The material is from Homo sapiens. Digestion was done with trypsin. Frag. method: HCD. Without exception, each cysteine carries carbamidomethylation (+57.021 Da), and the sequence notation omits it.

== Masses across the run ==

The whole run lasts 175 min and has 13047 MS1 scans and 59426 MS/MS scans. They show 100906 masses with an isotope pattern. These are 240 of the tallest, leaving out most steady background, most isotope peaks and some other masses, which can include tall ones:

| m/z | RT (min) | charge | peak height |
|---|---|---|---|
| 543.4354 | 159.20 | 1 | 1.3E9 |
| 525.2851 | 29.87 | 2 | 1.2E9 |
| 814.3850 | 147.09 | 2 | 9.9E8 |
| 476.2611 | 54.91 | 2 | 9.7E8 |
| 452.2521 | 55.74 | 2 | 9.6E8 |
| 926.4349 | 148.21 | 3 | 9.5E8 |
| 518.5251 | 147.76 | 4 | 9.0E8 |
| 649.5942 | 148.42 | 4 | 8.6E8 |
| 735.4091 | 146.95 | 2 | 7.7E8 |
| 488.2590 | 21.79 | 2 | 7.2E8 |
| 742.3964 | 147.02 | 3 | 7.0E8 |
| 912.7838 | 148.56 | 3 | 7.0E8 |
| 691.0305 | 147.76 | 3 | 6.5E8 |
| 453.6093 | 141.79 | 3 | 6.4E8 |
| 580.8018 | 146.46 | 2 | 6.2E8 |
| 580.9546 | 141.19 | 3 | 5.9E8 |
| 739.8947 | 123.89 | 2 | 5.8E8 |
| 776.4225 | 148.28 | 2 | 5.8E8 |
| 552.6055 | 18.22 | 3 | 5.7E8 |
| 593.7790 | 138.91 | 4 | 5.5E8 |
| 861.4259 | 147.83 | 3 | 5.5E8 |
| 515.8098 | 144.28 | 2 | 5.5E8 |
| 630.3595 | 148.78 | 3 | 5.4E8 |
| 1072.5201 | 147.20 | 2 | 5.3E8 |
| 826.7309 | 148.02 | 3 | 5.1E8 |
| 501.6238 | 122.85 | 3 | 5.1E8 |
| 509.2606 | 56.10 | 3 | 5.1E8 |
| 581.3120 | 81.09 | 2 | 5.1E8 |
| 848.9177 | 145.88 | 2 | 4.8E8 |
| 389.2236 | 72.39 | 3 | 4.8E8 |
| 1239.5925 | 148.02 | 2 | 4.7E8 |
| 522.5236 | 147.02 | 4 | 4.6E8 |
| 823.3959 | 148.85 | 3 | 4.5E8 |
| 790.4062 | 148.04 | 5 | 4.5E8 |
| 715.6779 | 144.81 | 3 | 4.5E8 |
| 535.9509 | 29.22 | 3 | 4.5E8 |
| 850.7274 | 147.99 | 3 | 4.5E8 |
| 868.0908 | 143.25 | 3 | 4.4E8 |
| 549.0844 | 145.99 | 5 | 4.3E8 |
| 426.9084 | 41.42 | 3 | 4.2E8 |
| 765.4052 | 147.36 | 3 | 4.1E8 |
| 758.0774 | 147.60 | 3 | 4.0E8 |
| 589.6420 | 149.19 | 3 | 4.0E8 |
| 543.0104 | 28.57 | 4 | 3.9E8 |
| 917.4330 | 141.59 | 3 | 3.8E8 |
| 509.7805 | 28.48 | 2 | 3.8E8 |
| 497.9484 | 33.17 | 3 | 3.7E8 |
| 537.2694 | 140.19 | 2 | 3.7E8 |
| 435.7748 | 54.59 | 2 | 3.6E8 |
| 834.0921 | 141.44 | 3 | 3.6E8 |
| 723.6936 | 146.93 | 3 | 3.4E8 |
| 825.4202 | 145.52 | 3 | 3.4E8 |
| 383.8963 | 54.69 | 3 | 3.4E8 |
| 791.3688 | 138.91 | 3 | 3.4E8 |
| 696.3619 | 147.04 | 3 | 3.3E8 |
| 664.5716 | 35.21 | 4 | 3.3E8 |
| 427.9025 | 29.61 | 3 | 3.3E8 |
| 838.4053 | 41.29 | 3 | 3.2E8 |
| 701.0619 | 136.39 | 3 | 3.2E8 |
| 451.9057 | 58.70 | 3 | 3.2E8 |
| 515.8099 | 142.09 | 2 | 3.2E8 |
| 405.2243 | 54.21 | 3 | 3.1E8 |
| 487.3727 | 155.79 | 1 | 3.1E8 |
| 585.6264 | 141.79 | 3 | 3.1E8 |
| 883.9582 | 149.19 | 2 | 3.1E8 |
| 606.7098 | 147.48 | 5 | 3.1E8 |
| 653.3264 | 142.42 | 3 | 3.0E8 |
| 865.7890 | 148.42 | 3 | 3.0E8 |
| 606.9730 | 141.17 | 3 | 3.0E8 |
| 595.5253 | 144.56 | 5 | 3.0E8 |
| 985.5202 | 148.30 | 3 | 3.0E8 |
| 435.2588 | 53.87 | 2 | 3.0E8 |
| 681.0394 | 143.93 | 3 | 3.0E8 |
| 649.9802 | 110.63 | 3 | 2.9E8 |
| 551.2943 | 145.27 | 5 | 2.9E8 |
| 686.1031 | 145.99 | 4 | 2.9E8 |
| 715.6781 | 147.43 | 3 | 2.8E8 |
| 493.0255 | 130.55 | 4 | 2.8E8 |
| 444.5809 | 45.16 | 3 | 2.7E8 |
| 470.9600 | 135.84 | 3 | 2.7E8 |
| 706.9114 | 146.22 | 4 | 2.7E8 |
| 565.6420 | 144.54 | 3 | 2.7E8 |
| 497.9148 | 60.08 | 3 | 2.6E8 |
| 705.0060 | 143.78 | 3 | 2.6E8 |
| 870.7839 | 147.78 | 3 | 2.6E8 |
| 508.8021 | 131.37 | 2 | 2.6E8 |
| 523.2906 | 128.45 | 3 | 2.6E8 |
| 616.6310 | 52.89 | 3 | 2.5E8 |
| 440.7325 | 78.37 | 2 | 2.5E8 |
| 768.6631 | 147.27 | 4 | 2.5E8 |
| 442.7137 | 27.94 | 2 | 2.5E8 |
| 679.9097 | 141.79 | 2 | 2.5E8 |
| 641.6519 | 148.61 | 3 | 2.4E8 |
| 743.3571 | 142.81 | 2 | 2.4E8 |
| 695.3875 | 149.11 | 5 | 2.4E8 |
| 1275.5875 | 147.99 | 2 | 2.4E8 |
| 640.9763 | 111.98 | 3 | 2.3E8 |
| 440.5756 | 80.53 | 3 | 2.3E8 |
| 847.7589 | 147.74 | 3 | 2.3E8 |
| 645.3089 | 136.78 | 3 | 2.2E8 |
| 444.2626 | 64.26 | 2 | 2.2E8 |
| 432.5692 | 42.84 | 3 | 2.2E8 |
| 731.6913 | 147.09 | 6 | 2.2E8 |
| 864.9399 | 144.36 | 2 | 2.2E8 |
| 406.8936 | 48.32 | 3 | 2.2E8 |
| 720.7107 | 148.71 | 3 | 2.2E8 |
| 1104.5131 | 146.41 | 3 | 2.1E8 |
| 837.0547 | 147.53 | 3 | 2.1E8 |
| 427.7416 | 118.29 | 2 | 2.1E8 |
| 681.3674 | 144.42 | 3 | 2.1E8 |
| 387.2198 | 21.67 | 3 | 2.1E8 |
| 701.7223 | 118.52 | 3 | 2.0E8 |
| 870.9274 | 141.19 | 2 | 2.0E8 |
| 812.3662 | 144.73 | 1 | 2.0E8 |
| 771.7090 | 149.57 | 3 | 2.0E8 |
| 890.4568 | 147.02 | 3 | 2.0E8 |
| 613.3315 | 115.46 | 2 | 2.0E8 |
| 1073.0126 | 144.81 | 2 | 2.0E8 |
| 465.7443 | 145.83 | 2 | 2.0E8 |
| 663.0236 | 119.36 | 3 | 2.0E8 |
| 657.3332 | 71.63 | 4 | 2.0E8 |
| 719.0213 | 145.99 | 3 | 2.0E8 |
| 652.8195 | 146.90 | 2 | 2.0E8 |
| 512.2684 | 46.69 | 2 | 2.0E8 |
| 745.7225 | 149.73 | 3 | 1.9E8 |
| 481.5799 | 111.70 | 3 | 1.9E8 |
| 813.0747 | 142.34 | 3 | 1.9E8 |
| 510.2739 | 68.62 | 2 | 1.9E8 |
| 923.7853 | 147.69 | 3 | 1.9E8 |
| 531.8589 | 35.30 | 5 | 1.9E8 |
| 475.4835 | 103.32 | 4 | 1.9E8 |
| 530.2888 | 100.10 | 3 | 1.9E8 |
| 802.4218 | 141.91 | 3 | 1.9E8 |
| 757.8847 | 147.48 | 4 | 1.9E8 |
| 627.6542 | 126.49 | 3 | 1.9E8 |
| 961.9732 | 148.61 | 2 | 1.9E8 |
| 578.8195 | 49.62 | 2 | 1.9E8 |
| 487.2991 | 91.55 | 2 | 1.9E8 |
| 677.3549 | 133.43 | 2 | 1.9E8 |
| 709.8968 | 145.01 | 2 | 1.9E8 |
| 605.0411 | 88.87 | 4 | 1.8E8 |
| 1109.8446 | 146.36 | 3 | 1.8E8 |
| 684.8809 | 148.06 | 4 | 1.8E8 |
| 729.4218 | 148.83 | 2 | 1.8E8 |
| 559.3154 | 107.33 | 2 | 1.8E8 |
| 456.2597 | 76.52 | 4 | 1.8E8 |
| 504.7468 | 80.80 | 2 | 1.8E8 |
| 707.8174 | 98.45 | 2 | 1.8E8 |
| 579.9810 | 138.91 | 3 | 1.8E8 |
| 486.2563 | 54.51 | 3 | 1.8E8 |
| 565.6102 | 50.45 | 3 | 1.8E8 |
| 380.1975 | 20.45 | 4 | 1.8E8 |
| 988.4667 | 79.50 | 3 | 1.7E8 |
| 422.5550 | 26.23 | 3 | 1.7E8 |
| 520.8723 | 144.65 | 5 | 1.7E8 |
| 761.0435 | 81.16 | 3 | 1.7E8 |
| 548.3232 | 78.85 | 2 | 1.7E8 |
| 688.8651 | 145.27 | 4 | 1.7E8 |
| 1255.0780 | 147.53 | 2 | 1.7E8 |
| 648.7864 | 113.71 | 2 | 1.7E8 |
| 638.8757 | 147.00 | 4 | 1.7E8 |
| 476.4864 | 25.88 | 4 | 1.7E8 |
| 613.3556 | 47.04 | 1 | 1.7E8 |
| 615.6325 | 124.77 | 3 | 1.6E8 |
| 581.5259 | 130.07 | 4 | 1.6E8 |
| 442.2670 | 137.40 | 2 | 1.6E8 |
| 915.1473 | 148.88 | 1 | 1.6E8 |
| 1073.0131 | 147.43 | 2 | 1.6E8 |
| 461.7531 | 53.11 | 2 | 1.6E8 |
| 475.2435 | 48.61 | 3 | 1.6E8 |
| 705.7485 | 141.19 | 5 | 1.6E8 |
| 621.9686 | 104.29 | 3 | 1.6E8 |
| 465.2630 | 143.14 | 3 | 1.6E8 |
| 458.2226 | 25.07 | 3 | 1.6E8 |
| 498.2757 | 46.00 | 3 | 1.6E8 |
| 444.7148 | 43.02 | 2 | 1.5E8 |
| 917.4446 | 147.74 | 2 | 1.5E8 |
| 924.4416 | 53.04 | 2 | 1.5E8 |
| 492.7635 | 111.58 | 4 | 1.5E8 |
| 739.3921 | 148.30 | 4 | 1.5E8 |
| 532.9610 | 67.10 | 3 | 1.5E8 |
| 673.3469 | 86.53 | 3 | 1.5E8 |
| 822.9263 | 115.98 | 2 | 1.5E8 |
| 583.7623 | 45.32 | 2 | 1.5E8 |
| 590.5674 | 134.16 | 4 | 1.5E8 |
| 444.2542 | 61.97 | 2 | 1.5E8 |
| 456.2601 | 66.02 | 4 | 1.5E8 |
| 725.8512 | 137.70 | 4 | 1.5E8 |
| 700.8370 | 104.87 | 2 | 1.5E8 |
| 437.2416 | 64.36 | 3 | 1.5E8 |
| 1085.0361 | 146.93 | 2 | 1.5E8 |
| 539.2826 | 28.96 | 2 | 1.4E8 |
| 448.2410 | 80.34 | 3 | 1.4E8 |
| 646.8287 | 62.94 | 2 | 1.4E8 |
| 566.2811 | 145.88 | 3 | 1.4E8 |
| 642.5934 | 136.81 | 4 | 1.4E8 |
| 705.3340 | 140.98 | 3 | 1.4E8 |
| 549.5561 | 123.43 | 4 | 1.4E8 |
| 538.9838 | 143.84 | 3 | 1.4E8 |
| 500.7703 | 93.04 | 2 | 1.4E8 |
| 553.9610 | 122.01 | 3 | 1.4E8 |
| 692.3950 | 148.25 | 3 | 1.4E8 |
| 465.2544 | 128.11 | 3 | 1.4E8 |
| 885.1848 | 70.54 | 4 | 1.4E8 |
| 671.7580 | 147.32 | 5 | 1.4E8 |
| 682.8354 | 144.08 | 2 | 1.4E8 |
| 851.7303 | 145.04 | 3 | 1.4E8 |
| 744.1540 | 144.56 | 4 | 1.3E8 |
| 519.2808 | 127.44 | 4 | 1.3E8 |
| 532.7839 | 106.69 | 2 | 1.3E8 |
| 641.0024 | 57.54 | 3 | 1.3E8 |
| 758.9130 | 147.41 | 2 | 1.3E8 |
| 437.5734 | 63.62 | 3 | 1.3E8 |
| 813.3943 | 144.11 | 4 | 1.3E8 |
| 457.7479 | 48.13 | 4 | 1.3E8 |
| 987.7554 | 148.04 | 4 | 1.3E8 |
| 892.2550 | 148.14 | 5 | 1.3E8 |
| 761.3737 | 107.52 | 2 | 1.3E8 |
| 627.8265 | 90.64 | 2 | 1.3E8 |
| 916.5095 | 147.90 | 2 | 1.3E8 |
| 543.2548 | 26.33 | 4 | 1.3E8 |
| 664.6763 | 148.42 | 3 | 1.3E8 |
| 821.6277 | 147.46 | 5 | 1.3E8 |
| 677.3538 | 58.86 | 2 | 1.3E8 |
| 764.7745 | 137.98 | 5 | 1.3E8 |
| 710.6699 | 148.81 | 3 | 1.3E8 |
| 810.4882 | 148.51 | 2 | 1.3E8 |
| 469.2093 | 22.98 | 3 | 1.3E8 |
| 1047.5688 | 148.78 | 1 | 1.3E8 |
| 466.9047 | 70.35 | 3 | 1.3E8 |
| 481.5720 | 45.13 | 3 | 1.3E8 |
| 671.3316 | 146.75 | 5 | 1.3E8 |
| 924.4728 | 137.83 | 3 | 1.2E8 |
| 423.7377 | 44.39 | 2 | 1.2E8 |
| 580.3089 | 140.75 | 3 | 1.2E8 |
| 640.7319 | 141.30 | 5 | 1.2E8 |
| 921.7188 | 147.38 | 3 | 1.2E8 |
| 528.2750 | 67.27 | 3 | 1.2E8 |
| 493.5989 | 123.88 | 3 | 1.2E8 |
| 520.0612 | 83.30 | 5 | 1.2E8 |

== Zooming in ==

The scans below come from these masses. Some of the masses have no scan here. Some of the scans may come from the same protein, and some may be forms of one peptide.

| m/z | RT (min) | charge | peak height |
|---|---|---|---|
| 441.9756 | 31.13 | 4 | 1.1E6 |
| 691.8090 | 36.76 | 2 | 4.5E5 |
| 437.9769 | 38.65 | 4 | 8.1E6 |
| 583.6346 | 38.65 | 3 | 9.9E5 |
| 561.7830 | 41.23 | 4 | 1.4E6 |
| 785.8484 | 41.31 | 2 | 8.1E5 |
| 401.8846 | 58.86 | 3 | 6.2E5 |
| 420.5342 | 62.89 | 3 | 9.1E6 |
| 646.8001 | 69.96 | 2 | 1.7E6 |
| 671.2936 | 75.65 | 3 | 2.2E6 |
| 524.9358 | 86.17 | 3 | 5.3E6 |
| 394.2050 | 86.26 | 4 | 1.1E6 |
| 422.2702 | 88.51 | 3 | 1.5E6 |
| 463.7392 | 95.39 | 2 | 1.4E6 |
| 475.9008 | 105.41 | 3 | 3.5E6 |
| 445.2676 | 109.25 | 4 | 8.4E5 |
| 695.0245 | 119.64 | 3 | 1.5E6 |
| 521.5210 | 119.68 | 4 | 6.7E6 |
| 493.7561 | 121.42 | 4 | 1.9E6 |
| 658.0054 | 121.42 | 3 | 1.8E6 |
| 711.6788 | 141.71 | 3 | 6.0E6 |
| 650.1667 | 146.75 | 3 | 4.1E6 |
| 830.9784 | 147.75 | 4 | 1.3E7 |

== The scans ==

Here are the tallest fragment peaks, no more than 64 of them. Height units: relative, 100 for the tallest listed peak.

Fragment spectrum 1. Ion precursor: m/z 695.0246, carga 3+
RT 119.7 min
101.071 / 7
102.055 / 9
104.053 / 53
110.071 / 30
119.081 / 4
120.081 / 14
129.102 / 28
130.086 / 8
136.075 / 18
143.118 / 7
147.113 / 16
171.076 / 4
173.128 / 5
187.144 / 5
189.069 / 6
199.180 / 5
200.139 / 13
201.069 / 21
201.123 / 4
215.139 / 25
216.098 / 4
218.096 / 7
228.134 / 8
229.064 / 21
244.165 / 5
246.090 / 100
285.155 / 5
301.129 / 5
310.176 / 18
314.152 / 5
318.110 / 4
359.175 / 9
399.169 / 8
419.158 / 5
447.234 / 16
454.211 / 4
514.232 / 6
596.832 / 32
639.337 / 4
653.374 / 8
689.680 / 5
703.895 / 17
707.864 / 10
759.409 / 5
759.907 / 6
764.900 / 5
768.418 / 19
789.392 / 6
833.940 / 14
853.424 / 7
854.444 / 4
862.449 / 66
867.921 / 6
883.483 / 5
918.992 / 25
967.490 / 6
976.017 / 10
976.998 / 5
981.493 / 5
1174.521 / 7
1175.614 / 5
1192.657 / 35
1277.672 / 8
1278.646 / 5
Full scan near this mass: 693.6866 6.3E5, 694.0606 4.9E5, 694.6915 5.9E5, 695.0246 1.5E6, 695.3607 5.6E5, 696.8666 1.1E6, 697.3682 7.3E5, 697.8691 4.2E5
Top hit: MNIGMETLPHERLLHYK selected as M+1 (99%)
From: Adhesion G protein-coupled receptor B3 (ADGRB3, O60242)
What each peak is: imm E 102.06, imm M 104.05, imm H 110.07, y1-H2O 129.10, y1-NH3 130.09, imm Y 136.08, y1 147.11, internal-TL-CO 187.14, internal-GM 189.07, internal-NI-CO 200.14, internal-TL 215.14, a2 218.10, internal-NI 228.13, b2-NH3 229.06, b2 246.09, internal-NIG 285.16, internal-HY 301.13, y2 310.18, internal-GME 318.11, b3 359.18, b4-NH3 399.17, internal-GMET 419.16, y3 447.23, y9++ 596.83, y10++ 653.37, y11++ 703.90, y12-H2O++ 759.41, y12-NH3++ 759.91, y12++ 768.42, y13++ 833.94, y14++ 862.45, y15++ 918.99, y16++ 976.02, y9 1192.66

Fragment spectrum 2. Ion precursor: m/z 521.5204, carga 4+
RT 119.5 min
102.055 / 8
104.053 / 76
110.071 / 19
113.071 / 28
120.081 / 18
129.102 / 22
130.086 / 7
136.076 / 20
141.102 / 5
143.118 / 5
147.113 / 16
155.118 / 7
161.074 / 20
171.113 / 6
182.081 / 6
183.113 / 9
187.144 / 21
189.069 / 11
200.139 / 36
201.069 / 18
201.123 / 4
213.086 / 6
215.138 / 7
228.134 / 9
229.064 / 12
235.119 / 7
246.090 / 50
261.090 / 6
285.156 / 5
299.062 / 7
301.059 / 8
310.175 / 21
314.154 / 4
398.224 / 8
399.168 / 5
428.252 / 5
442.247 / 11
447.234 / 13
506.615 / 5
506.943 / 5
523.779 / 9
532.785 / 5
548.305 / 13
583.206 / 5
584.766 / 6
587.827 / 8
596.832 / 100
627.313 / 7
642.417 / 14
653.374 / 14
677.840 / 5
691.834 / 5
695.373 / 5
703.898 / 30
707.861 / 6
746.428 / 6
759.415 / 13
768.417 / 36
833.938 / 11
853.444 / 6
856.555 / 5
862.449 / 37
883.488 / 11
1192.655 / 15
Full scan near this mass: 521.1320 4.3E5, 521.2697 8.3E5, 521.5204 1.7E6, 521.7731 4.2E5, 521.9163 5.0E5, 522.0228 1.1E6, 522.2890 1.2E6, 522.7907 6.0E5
Top hit: MNIGMETLPHERLLHYK selected as M+1 (99%)
From: Adhesion G protein-coupled receptor B3 (ADGRB3, O60242)
What each peak is: imm E 102.06, imm M 104.05, imm H 110.07, y1-H2O 129.10, y1-NH3 130.09, imm Y 136.08, internal-IG-CO 143.12, y1 147.11, internal-GM-CO 161.07, internal-IG 171.11, internal-TL-CO 187.14, internal-GM 189.07, internal-NI-CO 200.14, internal-TL 215.14, internal-NI 228.13, b2-NH3 229.06, internal-PH 235.12, b2 246.09, internal-ME 261.09, internal-NIG 285.16, y2 310.18, y9+++ 398.22, b4-NH3 399.17, y3 447.23, y8++ 548.31, y9-H2O++ 587.83, y9++ 596.83, y10++ 653.37, y11++ 703.90, internal-PHERLL 746.43, y12-H2O++ 759.42, y12++ 768.42, y13++ 833.94, y14-H2O++ 853.44, y14++ 862.45, y9 1192.66

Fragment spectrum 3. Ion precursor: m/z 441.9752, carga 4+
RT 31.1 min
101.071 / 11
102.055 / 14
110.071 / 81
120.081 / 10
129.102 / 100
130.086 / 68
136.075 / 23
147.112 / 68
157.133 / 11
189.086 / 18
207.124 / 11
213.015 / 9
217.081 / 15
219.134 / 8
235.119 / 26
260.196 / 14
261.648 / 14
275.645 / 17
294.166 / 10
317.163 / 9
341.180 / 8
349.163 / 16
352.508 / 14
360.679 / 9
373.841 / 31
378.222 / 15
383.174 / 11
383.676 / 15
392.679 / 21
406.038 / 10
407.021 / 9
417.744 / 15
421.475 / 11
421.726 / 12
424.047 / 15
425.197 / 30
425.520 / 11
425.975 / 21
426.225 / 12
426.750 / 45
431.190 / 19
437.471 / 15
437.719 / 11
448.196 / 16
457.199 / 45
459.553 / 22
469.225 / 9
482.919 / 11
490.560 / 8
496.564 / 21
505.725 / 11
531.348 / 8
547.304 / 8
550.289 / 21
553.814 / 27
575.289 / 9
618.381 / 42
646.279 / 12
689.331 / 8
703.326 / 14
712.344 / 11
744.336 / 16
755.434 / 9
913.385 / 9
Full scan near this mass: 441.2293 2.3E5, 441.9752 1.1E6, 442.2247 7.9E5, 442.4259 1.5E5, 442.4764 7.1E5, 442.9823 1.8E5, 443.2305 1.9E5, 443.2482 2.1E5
Top hit: HRAGQM(+15.99)SEPHSGLTLK (99%)
From: Adhesion G protein-coupled receptor B3 (ADGRB3, O60242)
What each peak is: imm Q 101.07, imm E 102.06, imm H 110.07, y1-H2O 129.10, y1-NH3 130.09, y1 147.11, internal-SE-CO 189.09, internal-PH-CO 207.12, internal-SE 217.08, internal-PH 235.12, y2 260.20, b5++ 275.65, b2 294.17, b6++ 349.16, y7++ 378.22, b10+++ 383.17, b7-H2O++ 383.68, b7++ 392.68, y8-H2O++ 417.74, parent-CH4SO++++ 425.98, parent-CH4SO++++ isotope 426.23, y8++ 426.75, b12+++ 431.19, parent-H2O++++ 437.47, parent-NH3++++ 437.72, b8-H2O++ 448.20, b8++ 457.20, b9++ 505.73, y5 531.35, y6 618.38, b12++ 646.28, b14-H2O++ 744.34, y7 755.43, b8 913.39

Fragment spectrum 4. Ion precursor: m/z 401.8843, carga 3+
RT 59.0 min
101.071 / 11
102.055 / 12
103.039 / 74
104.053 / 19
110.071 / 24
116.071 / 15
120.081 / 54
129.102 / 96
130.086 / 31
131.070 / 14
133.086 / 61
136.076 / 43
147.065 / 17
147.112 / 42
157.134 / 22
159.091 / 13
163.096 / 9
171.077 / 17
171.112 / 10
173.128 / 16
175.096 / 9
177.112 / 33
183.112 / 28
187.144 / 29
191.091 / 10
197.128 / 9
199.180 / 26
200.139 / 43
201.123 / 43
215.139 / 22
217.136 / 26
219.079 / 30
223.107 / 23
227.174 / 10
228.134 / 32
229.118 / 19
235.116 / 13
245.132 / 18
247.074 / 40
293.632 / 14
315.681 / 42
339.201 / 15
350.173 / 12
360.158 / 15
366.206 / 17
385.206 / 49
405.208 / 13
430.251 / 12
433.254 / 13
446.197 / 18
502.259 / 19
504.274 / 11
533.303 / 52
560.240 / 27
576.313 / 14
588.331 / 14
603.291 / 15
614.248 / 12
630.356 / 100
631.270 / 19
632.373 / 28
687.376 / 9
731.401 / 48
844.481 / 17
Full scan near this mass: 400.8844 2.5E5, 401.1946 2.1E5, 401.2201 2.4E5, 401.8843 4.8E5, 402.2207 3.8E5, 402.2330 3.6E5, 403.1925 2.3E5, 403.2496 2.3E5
Top hit: LDMLTPTERK (99%)
From: Intersectin-1 (ITSN1, Q15811)
What each peak is: imm E 102.06, imm M 104.05, y1-H2O 129.10, y1-NH3 130.09, y1 147.11, a2 201.12, b2 229.12, y5++ 315.68, b3 360.16, y6++ 366.21, y4 533.30, y5 630.36, y6 731.40, y7 844.48

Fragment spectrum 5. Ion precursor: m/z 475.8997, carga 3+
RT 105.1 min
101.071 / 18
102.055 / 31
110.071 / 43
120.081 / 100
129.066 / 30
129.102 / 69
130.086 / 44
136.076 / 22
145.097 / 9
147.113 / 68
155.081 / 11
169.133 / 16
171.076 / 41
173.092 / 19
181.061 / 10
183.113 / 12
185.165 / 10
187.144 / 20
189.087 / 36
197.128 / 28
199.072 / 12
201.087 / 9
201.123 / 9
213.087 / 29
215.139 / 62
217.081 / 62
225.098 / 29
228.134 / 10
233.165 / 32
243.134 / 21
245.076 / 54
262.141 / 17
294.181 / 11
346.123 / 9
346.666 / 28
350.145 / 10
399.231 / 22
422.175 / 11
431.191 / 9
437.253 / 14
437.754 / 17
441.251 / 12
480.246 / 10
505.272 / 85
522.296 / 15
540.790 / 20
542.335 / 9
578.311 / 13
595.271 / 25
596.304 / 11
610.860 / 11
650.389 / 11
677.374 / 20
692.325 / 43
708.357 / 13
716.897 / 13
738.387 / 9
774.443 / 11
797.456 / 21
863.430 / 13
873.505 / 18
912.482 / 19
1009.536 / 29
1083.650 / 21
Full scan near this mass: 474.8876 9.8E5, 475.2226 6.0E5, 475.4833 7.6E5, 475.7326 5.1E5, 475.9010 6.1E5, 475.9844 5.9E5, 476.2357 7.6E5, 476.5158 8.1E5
Top hit: TDEAPDFKEFVK (99%)
From: Intersectin-1 (ITSN1, Q15811)
What each peak is: imm E 102.06, imm F 120.08, y1-H2O 129.10, y1-NH3 130.09, y1 147.11, a2 189.09, y3++ 197.13, b2-H2O 199.07, b2 217.08, b3 346.12, y6++ 399.23, internal-APDF 431.19, y8++ 505.27, y4 522.30, y9++ 540.79, y10-H2O++ 596.30, y5 650.39, y6 797.46, y7 912.48, y8 1009.54

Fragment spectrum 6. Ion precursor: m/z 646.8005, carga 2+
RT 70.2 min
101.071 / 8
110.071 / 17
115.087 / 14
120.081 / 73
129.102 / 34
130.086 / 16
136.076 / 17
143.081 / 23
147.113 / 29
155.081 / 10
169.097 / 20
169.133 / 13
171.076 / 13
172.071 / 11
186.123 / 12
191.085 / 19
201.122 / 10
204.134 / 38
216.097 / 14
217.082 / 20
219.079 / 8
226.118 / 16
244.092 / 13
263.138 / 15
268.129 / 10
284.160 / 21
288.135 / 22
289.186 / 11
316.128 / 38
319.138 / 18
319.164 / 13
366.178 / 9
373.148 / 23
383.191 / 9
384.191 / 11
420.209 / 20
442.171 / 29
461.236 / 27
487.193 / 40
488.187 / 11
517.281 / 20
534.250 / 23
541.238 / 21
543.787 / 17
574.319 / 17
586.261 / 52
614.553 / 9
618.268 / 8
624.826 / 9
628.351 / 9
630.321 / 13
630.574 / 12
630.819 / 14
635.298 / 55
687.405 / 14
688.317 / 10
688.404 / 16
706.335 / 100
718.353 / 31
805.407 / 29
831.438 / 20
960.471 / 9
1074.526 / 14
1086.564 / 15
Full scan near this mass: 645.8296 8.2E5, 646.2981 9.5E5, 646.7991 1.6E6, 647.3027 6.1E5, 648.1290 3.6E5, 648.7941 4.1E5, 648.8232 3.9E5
Top hit: SMNELSNPCLK (90%)
From: Adhesion G protein-coupled receptor B3 (ADGRB3, O60242)
What each peak is: y1-H2O 129.10, y1-NH3 130.09, y1 147.11, a2 191.09, b2 219.08, y4 517.28, y6 718.35, y7 831.44, y8 960.47, y9 1074.53

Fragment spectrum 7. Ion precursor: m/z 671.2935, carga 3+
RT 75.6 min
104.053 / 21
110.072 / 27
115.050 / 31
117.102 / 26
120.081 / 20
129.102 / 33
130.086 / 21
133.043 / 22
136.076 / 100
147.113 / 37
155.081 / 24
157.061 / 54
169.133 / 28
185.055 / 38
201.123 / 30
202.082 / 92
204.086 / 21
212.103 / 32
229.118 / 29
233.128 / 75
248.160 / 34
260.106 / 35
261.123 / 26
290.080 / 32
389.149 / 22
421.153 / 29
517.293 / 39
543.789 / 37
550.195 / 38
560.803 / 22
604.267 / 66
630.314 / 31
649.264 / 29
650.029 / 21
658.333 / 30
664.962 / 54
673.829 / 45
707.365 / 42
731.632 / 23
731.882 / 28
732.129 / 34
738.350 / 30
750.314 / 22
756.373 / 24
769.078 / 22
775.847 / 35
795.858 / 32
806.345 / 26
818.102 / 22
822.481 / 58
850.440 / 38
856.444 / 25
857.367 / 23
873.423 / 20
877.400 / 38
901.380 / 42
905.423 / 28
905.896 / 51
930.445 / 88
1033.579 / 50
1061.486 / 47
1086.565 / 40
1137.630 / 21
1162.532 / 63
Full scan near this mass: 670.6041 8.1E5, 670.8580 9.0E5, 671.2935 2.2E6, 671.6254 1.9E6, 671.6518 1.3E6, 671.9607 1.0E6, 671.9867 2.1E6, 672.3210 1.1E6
Top hit: SNPYCEVTMGSQCHITK (99%)
From: Intersectin-1 (ITSN1, Q15811)
What each peak is: imm M 104.05, imm H 110.07, y1-H2O 129.10, y1-NH3 130.09, imm C(cam) 133.04, imm Y 136.08, y1 147.11, b2-NH3 185.06, b2 202.08, y2 248.16, internal-CEV 389.15, internal-PYC 421.15, internal-PYCE 550.20, y15+++ 604.27, internal-PYCEV 649.26, y5 658.33, internal-PYCEVT 750.31, y13++ 775.85, y14++ 857.37, y7 873.42, y15++ 905.90, y8 930.45, y9 1061.49, y10 1162.53

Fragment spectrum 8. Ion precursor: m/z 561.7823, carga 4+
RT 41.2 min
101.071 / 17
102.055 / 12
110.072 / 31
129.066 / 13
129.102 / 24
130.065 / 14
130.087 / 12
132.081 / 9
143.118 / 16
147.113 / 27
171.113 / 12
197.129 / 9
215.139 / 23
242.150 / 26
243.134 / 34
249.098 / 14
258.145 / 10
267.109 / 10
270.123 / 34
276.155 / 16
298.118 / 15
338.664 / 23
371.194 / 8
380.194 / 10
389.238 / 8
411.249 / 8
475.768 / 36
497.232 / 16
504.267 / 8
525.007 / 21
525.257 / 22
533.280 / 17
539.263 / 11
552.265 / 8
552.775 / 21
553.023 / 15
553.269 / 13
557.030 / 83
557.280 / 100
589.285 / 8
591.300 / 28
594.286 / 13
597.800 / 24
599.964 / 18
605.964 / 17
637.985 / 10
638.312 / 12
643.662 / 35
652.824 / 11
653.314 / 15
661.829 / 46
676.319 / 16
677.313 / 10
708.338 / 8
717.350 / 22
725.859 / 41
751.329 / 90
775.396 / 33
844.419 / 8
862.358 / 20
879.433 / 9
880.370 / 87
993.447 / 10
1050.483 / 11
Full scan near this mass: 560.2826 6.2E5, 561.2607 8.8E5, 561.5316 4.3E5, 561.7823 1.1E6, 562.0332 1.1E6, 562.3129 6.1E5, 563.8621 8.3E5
Top hit: QWLEHVQQEDEHQRPRK selected as M+1 (99%)
From: Intersectin-1 (ITSN1, Q15811)
What each peak is: a1 101.07, imm E 102.06, imm H 110.07, y1-H2O 129.10, y1-NH3 130.09, y1 147.11, internal-LE-CO 215.14, internal-LE 243.13, internal-EH-H2O 249.10, internal-EH 267.11, b2-NH3 298.12, b5-H2O++ 338.66, internal-LEH 380.19, y6++ 411.25, y7++ 475.77, b8++ 525.26, y8++ 533.28, b4-H2O 539.26, parent-H2O++++ 557.03, b4 557.28, y9-NH3++ 589.29, y9++ 597.80, y14+++ 605.96, y15+++ 643.66, y10-H2O++ 652.82, y10-NH3++ 653.31, y10++ 661.83, b5-H2O 676.32, b5-NH3 677.31, y11-NH3++ 717.35, y11++ 725.86, y12++ 775.40

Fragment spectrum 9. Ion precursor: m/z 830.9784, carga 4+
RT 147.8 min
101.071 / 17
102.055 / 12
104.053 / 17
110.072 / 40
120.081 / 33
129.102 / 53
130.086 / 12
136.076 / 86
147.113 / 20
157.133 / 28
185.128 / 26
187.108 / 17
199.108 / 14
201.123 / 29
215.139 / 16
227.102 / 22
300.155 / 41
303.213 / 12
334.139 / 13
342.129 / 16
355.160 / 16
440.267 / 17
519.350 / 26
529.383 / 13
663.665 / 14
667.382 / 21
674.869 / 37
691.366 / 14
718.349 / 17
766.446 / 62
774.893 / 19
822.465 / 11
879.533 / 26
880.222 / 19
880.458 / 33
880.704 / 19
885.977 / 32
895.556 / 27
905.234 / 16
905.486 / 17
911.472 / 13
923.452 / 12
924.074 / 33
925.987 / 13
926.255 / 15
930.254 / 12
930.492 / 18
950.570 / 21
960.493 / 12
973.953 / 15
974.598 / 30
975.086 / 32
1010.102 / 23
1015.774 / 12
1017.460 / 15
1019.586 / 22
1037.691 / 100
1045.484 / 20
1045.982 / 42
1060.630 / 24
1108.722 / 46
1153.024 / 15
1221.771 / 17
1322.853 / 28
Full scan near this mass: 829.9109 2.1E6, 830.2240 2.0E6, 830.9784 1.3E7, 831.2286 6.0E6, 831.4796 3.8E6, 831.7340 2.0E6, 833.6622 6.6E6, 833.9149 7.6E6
Top hit: KPEIAQVIASYTATGPEQLTLAPGQLILIRK selected as M+1 (99%)
From: Intersectin-1 (ITSN1, Q15811)
What each peak is: imm Q 101.07, imm E 102.06, y1-H2O 129.10, y1-NH3 130.09, imm Y 136.08, y1 147.11, internal-IA-CO 157.13, internal-IA 185.13, internal-PE-CO 199.11, internal-LT 215.14, internal-PE 227.10, y2 303.21, internal-PEQ 355.16, b8++ 440.27, y9++ 519.35, y4 529.38, b6 667.38, b7 766.45, b8 879.53, y16++ 895.56, y17++ 924.07, b9 950.57, y18++ 974.60, y19++ 1010.10, b10-H2O 1019.59, y9 1037.69, y20++ 1060.63, y10 1108.72, y12 1322.85

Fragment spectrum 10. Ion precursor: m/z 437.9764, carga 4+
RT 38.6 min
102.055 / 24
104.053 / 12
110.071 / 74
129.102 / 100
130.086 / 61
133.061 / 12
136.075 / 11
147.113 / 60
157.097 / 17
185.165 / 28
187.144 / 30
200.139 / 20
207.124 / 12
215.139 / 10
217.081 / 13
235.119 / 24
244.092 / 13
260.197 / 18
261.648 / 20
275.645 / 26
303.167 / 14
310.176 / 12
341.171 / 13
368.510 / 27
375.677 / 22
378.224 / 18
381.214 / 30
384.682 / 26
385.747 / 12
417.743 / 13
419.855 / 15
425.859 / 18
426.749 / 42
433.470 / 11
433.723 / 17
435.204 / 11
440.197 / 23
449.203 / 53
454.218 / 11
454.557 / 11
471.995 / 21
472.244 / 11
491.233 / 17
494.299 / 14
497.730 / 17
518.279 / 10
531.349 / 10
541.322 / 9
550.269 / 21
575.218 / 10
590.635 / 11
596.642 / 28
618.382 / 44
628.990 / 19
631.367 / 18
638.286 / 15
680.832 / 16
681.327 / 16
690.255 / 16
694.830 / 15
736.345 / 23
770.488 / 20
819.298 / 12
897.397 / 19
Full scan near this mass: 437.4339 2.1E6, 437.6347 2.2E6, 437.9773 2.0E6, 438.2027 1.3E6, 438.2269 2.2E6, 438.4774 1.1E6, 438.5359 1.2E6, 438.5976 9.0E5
Against scan 3, the neutral mass is about 16.00 Da lighter. Recurring here: that scan's b5++, y1, y2, y5, y6, y7++ and y8++. Shifted by that mass, divided by the ion's charge: scan 3's b7++ to 384.68, b8 to 897.40, b8++ to 449.20, b9++ to 497.73, b12++ to 638.29.
Top hit: HRAGQMSEPHSGLTLK (99%)
From: Adhesion G protein-coupled receptor B3 (ADGRB3, O60242)
What each peak is: imm E 102.06, imm M 104.05, imm H 110.07, y1-H2O 129.10, y1-NH3 130.09, y1 147.11, internal-LT-CO 187.14, internal-PH-CO 207.12, internal-LT 215.14, internal-SE 217.08, internal-PH 235.12, y2 260.20, b5++ 275.65, b7-H2O++ 375.68, y7++ 378.22, b7++ 384.68, y8-H2O++ 417.74, b12+++ 425.86, y8++ 426.75, parent-H2O++++ 433.47, parent-NH3++++ 433.72, b8-H2O++ 440.20, b8++ 449.20, b9++ 497.73, y5 531.35, y6 618.38, b12++ 638.29, b6 681.33, b13++ 694.83, b14-H2O++ 736.35, b8 897.40

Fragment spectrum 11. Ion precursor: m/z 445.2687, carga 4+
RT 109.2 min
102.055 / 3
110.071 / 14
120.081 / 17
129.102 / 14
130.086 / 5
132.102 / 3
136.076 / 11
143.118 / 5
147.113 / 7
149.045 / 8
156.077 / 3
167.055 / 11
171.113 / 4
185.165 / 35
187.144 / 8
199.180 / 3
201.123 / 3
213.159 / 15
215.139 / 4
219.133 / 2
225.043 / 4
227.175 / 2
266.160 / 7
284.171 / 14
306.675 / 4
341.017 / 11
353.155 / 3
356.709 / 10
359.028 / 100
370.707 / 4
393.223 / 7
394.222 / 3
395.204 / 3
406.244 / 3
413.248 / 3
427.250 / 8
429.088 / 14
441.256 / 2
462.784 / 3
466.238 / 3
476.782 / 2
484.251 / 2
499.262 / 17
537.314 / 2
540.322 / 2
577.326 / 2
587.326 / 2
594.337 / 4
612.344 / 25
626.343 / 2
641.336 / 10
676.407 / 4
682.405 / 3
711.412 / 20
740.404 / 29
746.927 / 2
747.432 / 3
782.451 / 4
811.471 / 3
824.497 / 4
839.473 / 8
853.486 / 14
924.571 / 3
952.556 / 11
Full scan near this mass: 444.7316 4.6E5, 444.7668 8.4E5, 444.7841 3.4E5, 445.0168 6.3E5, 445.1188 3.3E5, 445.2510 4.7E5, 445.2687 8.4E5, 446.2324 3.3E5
Top hit: IVSEIRGKVLALSQHK (80%) / something else (20%)
From: Pumilio homolog 2 (PUM2, Q8TB72), if the peptide is right
What each peak is: imm E 102.06, imm H 110.07, y1-H2O 129.10, y1-NH3 130.09, y1 147.11, a2 185.17, b2 213.16, y7+++ 266.16, y2 284.17, y5++ 306.68, internal-SQH 353.16, y3-H2O 394.22, y3-NH3 395.20, internal-LSQH 466.24, y4 499.26, y5-H2O 594.34, y5 612.34

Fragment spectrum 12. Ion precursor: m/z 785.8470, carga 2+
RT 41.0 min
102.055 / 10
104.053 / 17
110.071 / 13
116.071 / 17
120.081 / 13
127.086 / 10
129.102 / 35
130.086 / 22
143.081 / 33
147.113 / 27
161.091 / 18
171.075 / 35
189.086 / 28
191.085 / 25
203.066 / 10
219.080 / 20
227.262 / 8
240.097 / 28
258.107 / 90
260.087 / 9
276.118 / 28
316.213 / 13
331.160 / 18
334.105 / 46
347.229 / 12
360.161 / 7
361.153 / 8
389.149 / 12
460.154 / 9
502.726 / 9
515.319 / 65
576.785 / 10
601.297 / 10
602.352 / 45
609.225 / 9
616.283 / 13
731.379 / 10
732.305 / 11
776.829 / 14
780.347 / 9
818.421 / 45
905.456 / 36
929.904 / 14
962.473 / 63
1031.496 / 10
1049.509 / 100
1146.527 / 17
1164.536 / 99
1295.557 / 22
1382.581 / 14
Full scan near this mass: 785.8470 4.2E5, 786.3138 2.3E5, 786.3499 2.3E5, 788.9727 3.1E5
Top hit: STSMDSGSSESPASLK (99%)
From: Intersectin-1 (ITSN1, Q15811)
What each peak is: imm E 102.06, imm M 104.05, y1-H2O 129.10, y1-NH3 130.09, y1 147.11, a2 161.09, b2-H2O 171.08, b2 189.09, internal-SM-CO 191.09, internal-DS 203.07, internal-SM 219.08, b3-H2O 258.11, internal-DSG 260.09, b3 276.12, internal-SMD 334.11, y3 347.23, b4-H2O 389.15, y5 515.32, y6 602.35, y8 818.42, y9 905.46, y10 962.47, y11-H2O 1031.50, y11 1049.51, y12-H2O 1146.53, y12 1164.54

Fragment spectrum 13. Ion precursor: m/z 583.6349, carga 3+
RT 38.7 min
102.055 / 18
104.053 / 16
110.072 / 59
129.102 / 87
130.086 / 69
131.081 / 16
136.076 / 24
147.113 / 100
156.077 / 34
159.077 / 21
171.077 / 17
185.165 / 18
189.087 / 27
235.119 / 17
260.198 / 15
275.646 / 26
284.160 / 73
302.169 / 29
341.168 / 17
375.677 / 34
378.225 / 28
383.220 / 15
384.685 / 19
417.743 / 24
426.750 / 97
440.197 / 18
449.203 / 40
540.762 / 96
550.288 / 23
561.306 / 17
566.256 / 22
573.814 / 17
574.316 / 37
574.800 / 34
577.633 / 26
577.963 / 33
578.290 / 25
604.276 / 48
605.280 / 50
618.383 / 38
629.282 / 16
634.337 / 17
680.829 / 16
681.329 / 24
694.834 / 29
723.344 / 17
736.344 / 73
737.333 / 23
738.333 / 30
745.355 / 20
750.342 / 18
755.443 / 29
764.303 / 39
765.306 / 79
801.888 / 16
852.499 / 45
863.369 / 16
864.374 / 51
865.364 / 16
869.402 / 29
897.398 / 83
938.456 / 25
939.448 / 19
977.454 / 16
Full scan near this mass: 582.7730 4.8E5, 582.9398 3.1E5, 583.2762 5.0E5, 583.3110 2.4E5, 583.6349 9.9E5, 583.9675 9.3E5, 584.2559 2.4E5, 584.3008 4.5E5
Same neutral mass as scan 10, at another charge and at about the same time. The peaks in common include scan 10's b8, b8++, b13++, y1, y2, y6, y7++ and y8++.
Top hit: HRAGQMSEPHSGLTLK (99%)
From: Adhesion G protein-coupled receptor B3 (ADGRB3, O60242)
What each peak is: imm E 102.06, imm M 104.05, imm H 110.07, y1-H2O 129.10, y1-NH3 130.09, y1 147.11, internal-PH 235.12, y2 260.20, b5++ 275.65, b6++ 341.17, b7-H2O++ 375.68, y7++ 378.23, b7++ 384.69, y8-H2O++ 417.74, y8++ 426.75, b8-H2O++ 440.20, b8++ 449.20, b5 550.29, b10++ 566.26, parent-H2O+++ 577.63, parent-NH3+++ 577.96, y6 618.38, b12-H2O++ 629.28, b6 681.33, b13++ 694.83, b14-H2O++ 736.34, b14++ 745.36, b7-H2O 750.34, y7 755.44, b15++ 801.89, y8 852.50, a8 869.40, b8 897.40

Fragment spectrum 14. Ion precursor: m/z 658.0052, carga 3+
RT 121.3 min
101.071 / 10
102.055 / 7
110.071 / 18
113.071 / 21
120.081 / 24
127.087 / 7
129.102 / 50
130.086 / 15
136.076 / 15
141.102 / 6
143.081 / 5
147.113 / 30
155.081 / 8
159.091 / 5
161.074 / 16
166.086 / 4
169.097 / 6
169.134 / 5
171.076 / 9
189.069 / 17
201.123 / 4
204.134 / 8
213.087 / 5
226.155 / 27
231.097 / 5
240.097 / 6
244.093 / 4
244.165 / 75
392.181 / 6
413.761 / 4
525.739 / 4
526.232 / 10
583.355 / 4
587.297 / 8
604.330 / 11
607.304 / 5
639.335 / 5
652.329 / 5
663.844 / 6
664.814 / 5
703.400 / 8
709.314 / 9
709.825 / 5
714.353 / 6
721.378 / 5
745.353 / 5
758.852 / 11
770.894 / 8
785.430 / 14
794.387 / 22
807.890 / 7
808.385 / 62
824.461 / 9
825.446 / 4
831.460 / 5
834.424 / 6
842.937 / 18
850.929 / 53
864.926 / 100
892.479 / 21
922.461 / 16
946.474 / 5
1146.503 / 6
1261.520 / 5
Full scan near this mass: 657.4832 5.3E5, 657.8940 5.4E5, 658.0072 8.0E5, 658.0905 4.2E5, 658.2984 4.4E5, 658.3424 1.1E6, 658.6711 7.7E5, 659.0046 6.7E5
Top hit: GMVDWARNSEDRVVIPK (99%)
From: Adhesion G protein-coupled receptor B3 (ADGRB3, O60242)
What each peak is: imm E 102.06, y1-H2O 129.10, y1-NH3 130.09, y1 147.11, imm W 159.09, a2 161.07, b2 189.07, y2-H2O 226.16, y2 244.17, y7++ 413.76, parent-NH3+++ 652.33, b12++ 709.31, b13++ 758.85, y13++ 785.43, b14++ 808.39, y14-NH3++ 834.42, y14++ 842.94, b15++ 864.93, y15++ 892.48, b10 1146.50, b11 1261.52

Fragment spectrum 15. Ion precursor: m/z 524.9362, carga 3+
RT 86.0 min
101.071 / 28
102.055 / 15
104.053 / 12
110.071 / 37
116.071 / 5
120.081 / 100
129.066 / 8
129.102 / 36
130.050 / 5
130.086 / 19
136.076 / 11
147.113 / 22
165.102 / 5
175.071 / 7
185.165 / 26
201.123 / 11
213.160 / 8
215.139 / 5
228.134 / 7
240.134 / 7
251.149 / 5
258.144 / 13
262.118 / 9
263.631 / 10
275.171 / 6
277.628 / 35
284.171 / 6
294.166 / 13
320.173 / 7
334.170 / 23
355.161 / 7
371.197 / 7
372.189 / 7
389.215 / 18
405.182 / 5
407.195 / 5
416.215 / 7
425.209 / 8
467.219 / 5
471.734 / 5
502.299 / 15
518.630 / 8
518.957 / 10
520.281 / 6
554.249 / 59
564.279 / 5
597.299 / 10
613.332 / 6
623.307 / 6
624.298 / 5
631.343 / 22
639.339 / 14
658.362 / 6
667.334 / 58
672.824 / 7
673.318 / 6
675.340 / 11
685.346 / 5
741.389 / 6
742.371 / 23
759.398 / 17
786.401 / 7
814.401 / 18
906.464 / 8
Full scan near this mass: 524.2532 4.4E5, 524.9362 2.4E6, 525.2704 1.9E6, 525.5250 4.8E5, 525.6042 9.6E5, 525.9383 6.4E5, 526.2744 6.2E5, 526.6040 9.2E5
Top hit: RHMELFQELNQK (99%)
From: Adhesion G protein-coupled receptor B3 (ADGRB3, O60242)
What each peak is: imm Q 101.07, imm E 102.06, imm M 104.05, imm H 110.07, imm F 120.08, y1-H2O 129.10, y1-NH3 130.09, y1 147.11, internal-LN 228.13, y2-NH3 258.14, y2 275.17, b4++ 277.63, b2 294.17, b5++ 334.17, y6-H2O++ 371.20, y3-NH3 372.19, y3 389.22, b3-H2O 407.20, b3 425.21, b7++ 471.73, y4 502.30, b4 554.25, y5-H2O 613.33, y5 631.34, a5 639.34, b5 667.33, y6-H2O 741.39, y6-NH3 742.37, y6 759.40, a6 786.40, b6 814.40, y7 906.46

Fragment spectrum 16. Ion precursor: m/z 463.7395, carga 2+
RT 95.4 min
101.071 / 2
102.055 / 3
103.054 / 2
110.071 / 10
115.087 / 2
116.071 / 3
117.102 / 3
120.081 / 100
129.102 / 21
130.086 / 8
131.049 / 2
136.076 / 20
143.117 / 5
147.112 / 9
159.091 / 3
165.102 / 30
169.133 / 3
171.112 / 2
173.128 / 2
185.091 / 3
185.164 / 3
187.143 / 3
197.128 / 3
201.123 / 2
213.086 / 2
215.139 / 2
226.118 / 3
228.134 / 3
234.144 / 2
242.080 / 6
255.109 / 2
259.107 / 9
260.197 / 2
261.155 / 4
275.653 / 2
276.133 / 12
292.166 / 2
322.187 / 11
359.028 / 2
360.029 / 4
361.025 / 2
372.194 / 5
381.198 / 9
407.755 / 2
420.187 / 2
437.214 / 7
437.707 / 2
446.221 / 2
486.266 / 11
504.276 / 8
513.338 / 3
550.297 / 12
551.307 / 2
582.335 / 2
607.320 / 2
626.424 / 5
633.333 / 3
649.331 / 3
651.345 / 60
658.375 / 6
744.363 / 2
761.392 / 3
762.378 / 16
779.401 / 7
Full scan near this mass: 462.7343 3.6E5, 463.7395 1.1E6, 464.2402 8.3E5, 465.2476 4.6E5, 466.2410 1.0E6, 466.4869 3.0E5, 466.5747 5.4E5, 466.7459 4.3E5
Top hit: FQTLDRF (99%)
From: Adhesion G protein-coupled receptor B3 (ADGRB3, O60242)
What each peak is: imm Q 101.07, imm F 120.08, internal-TL-CO 187.14, internal-TL-H2O 197.13, internal-TL 215.14, b2-NH3 259.11, y4++ 275.65, b2 276.13, y2 322.19, b6-H2O++ 372.19, b6++ 381.20, y3-NH3 420.19, y3 437.21, internal-TLDR 486.27, y4 550.30, y5-H2O 633.33, y5 651.35, b6-NH3 744.36, b6 761.39, y6-NH3 762.38, y6 779.40

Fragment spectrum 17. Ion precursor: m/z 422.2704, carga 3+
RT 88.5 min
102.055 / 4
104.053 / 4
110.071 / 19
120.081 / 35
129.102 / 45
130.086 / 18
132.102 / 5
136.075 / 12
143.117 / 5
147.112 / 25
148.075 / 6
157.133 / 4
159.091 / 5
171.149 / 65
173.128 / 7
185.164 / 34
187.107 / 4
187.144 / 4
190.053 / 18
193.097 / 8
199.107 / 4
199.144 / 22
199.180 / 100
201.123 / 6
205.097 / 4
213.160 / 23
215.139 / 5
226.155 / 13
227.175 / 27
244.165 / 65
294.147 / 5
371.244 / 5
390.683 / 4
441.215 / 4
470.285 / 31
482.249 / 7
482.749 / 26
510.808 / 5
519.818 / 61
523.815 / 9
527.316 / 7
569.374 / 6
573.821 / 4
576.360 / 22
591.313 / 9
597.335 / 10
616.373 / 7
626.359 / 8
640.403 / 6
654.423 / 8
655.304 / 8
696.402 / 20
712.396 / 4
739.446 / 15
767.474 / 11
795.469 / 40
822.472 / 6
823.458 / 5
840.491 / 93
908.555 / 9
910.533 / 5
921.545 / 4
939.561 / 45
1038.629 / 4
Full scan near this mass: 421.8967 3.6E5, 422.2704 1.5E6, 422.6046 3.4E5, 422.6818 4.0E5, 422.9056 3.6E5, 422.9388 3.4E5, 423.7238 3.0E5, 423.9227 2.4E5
Top hit: IIVVTIRPEPK (99%)
From: Adhesion G protein-coupled receptor B3 (ADGRB3, O60242)
What each peak is: imm E 102.06, y1-H2O 129.10, y1-NH3 130.09, y1 147.11, internal-VV-CO 171.15, internal-VT-CO 173.13, internal-IV-CO 185.16, y3++ 187.11, internal-TI-CO 187.14, internal-VV 199.14, a2 199.18, internal-VT 201.12, internal-IV 213.16, internal-TI 215.14, y2-H2O 226.16, b2 227.18, y2 244.17, y8++ 470.29, y9-H2O++ 510.81, y9++ 519.82, y10++ 576.36, y5 626.36, y6 739.45, y7 840.49, y8-H2O 921.55, y8 939.56, y9 1038.63

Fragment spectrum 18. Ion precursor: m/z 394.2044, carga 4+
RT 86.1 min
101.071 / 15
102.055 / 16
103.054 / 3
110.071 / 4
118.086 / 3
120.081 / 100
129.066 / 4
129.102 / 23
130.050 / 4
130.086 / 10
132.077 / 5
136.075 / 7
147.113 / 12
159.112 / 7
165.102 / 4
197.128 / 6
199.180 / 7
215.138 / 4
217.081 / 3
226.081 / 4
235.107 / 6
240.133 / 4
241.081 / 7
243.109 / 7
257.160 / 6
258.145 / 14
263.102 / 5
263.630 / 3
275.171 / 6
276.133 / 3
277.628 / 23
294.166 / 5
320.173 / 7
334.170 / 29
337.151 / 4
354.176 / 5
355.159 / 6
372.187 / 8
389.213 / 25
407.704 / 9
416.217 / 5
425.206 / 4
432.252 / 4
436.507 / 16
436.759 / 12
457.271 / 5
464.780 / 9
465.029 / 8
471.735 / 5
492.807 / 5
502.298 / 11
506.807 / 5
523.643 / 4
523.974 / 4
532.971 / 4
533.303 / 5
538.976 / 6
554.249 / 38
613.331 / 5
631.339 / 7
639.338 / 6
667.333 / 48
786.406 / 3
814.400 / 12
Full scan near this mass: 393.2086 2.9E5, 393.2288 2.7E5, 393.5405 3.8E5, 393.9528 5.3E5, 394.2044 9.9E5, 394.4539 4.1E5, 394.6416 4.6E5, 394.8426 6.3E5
Top hit: RHMELFQELNQK selected as M+1 (99%)
From: Adhesion G protein-coupled receptor B3 (ADGRB3, O60242)
What each peak is: imm Q 101.07, imm E 102.06, imm H 110.07, imm F 120.08, y1-H2O 129.10, y1-NH3 130.09, y1 147.11, internal-NQ 243.11, y2-H2O 257.16, y2-NH3 258.15, y2 275.17, internal-FQ 276.13, b4++ 277.63, b2 294.17, b5++ 334.17, y3-NH3 372.19, y3 389.21, b6++ 407.70, b3 425.21, b7++ 471.74, y4 502.30, b4 554.25, y5-H2O 613.33, y5 631.34, a5 639.34, b5 667.33, a6 786.41, b6 814.40

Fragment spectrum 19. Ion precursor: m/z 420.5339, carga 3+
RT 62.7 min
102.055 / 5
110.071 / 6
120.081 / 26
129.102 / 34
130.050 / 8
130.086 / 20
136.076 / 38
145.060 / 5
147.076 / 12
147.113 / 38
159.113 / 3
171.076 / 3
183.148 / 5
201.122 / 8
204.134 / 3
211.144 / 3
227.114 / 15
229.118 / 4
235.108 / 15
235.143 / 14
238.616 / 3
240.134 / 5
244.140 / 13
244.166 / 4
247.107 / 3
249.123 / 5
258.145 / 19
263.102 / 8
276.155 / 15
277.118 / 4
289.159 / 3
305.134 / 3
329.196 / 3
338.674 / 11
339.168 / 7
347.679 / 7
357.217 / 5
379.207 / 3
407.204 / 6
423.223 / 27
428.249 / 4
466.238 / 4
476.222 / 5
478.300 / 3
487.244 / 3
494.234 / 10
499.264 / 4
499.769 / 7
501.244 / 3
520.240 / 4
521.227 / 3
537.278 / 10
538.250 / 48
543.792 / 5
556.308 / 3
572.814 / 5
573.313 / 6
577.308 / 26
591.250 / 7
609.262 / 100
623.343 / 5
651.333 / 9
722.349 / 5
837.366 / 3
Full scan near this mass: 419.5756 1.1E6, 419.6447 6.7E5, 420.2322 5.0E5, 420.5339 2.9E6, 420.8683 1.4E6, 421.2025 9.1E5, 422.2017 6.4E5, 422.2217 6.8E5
Top hit: SRYSDLDFEK (99%)
From: Adhesion G protein-coupled receptor B3 (ADGRB3, O60242)
What each peak is: imm E 102.06, imm F 120.08, y1-H2O 129.10, y1-NH3 130.09, imm Y 136.08, y1 147.11, internal-DL-CO 201.12, b2-NH3 227.11, internal-DL 229.12, internal-DF-CO 235.11, b4-H2O++ 238.62, b2 244.14, internal-FE-CO 249.12, y2-H2O 258.15, internal-DF 263.10, y2 276.16, internal-FE 277.12, b5++ 305.13, a3 379.21, b3 407.20, y3 423.22, a4 466.24, b4-H2O 476.22, b4 494.23, y4-H2O 520.24, y4-NH3 521.23, y4 538.25, b5-H2O 591.25, b5 609.26, y5 651.33, b6 722.35, b7 837.37

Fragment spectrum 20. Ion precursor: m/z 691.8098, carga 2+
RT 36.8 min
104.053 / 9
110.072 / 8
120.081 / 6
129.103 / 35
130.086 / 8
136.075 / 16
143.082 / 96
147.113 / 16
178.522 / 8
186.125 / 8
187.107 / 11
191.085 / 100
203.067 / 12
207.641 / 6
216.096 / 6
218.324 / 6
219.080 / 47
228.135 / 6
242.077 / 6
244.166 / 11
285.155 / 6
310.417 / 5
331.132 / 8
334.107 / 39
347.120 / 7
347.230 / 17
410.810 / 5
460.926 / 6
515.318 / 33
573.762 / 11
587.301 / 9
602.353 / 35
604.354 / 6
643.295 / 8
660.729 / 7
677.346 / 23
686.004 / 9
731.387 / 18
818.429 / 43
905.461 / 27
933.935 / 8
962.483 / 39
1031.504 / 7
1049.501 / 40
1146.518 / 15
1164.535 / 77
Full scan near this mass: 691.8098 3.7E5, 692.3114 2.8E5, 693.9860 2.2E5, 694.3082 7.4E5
Relative to scan 12, the neutral mass is about 188.07 Da lighter. The peaks in common include scan 12's y3, y5, y6, y8, y9, y10, y11 and y12.
Top hit: SMDSGSSESPASLK (99%)
From: Intersectin-1 (ITSN1, Q15811)
What each peak is: imm M 104.05, y1-H2O 129.10, y1-NH3 130.09, y1 147.11, a2 191.09, internal-DS 203.07, b2 219.08, b3 334.11, internal-DSGS 347.12, y3 347.23, y5 515.32, y12-H2O++ 573.76, y6 602.35, y7 731.39, y8 818.43, y9 905.46, y10 962.48, y11-H2O 1031.50, y11 1049.50, y12-H2O 1146.52, y12 1164.54

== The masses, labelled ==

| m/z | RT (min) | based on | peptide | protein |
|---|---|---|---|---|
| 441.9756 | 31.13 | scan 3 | HRAGQM(+15.99)SEPHSGLTLK | ADGRB3 |
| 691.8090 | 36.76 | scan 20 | SMDSGSSESPASLK | ITSN1 |
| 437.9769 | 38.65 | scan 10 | HRAGQMSEPHSGLTLK | ADGRB3 |
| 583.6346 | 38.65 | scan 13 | HRAGQMSEPHSGLTLK | ADGRB3 |
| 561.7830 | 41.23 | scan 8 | QWLEHVQQEDEHQRPRK selected as M+1 | ITSN1 |
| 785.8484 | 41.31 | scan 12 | STSMDSGSSESPASLK | ITSN1 |
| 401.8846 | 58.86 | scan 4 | LDMLTPTERK | ITSN1 |
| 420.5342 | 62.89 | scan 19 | SRYSDLDFEK | ADGRB3 |
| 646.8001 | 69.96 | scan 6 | SMNELSNPCLK | ADGRB3 |
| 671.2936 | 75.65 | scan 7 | SNPYCEVTMGSQCHITK | ITSN1 |
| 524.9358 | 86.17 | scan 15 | RHMELFQELNQK | ADGRB3 |
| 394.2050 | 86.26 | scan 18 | RHMELFQELNQK selected as M+1 | ADGRB3 |
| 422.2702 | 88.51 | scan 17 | IIVVTIRPEPK | ADGRB3 |
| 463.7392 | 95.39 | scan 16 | FQTLDRF | ADGRB3 |
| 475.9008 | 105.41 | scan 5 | TDEAPDFKEFVK | ITSN1 |
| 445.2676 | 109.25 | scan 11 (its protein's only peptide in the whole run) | IVSEIRGKVLALSQHK (uncertain) | PUM2, if the peptide is right (rests on one peptide) |
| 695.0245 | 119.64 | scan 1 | MNIGMETLPHERLLHYK selected as M+1 | ADGRB3 |
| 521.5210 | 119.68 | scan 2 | MNIGMETLPHERLLHYK selected as M+1 | ADGRB3 |
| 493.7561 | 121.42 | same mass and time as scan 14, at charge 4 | GMVDWARNSEDRVVIPK | ADGRB3 |
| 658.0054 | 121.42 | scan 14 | GMVDWARNSEDRVVIPK | ADGRB3 |
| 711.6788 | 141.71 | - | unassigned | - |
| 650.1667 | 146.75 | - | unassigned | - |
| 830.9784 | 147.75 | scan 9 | KPEIAQVIASYTATGPEQLTLAPGQLILIRK selected as M+1 | ITSN1 |

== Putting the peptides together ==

- Scans 1, 2, 3, 6, 10, 13, 14, 15, 16, 17, 18 and 19: 8 peptides of Adhesion G protein-coupled receptor B3 (ADGRB3, O60242). These scans cover residues 727-743, 787-797, 1060-1075, 1261-1271, 1328-1344, 1417-1426 and 1433-1451 of its 1522 residues.
- Scans 4, 5, 7, 8, 9, 12 and 20: 7 peptides of Intersectin-1 (ITSN1, Q15811). These scans cover residues 659-675, 976-991, 1075-1105, 1228-1237, 1347-1358 and 1617-1633 of its 1721 residues.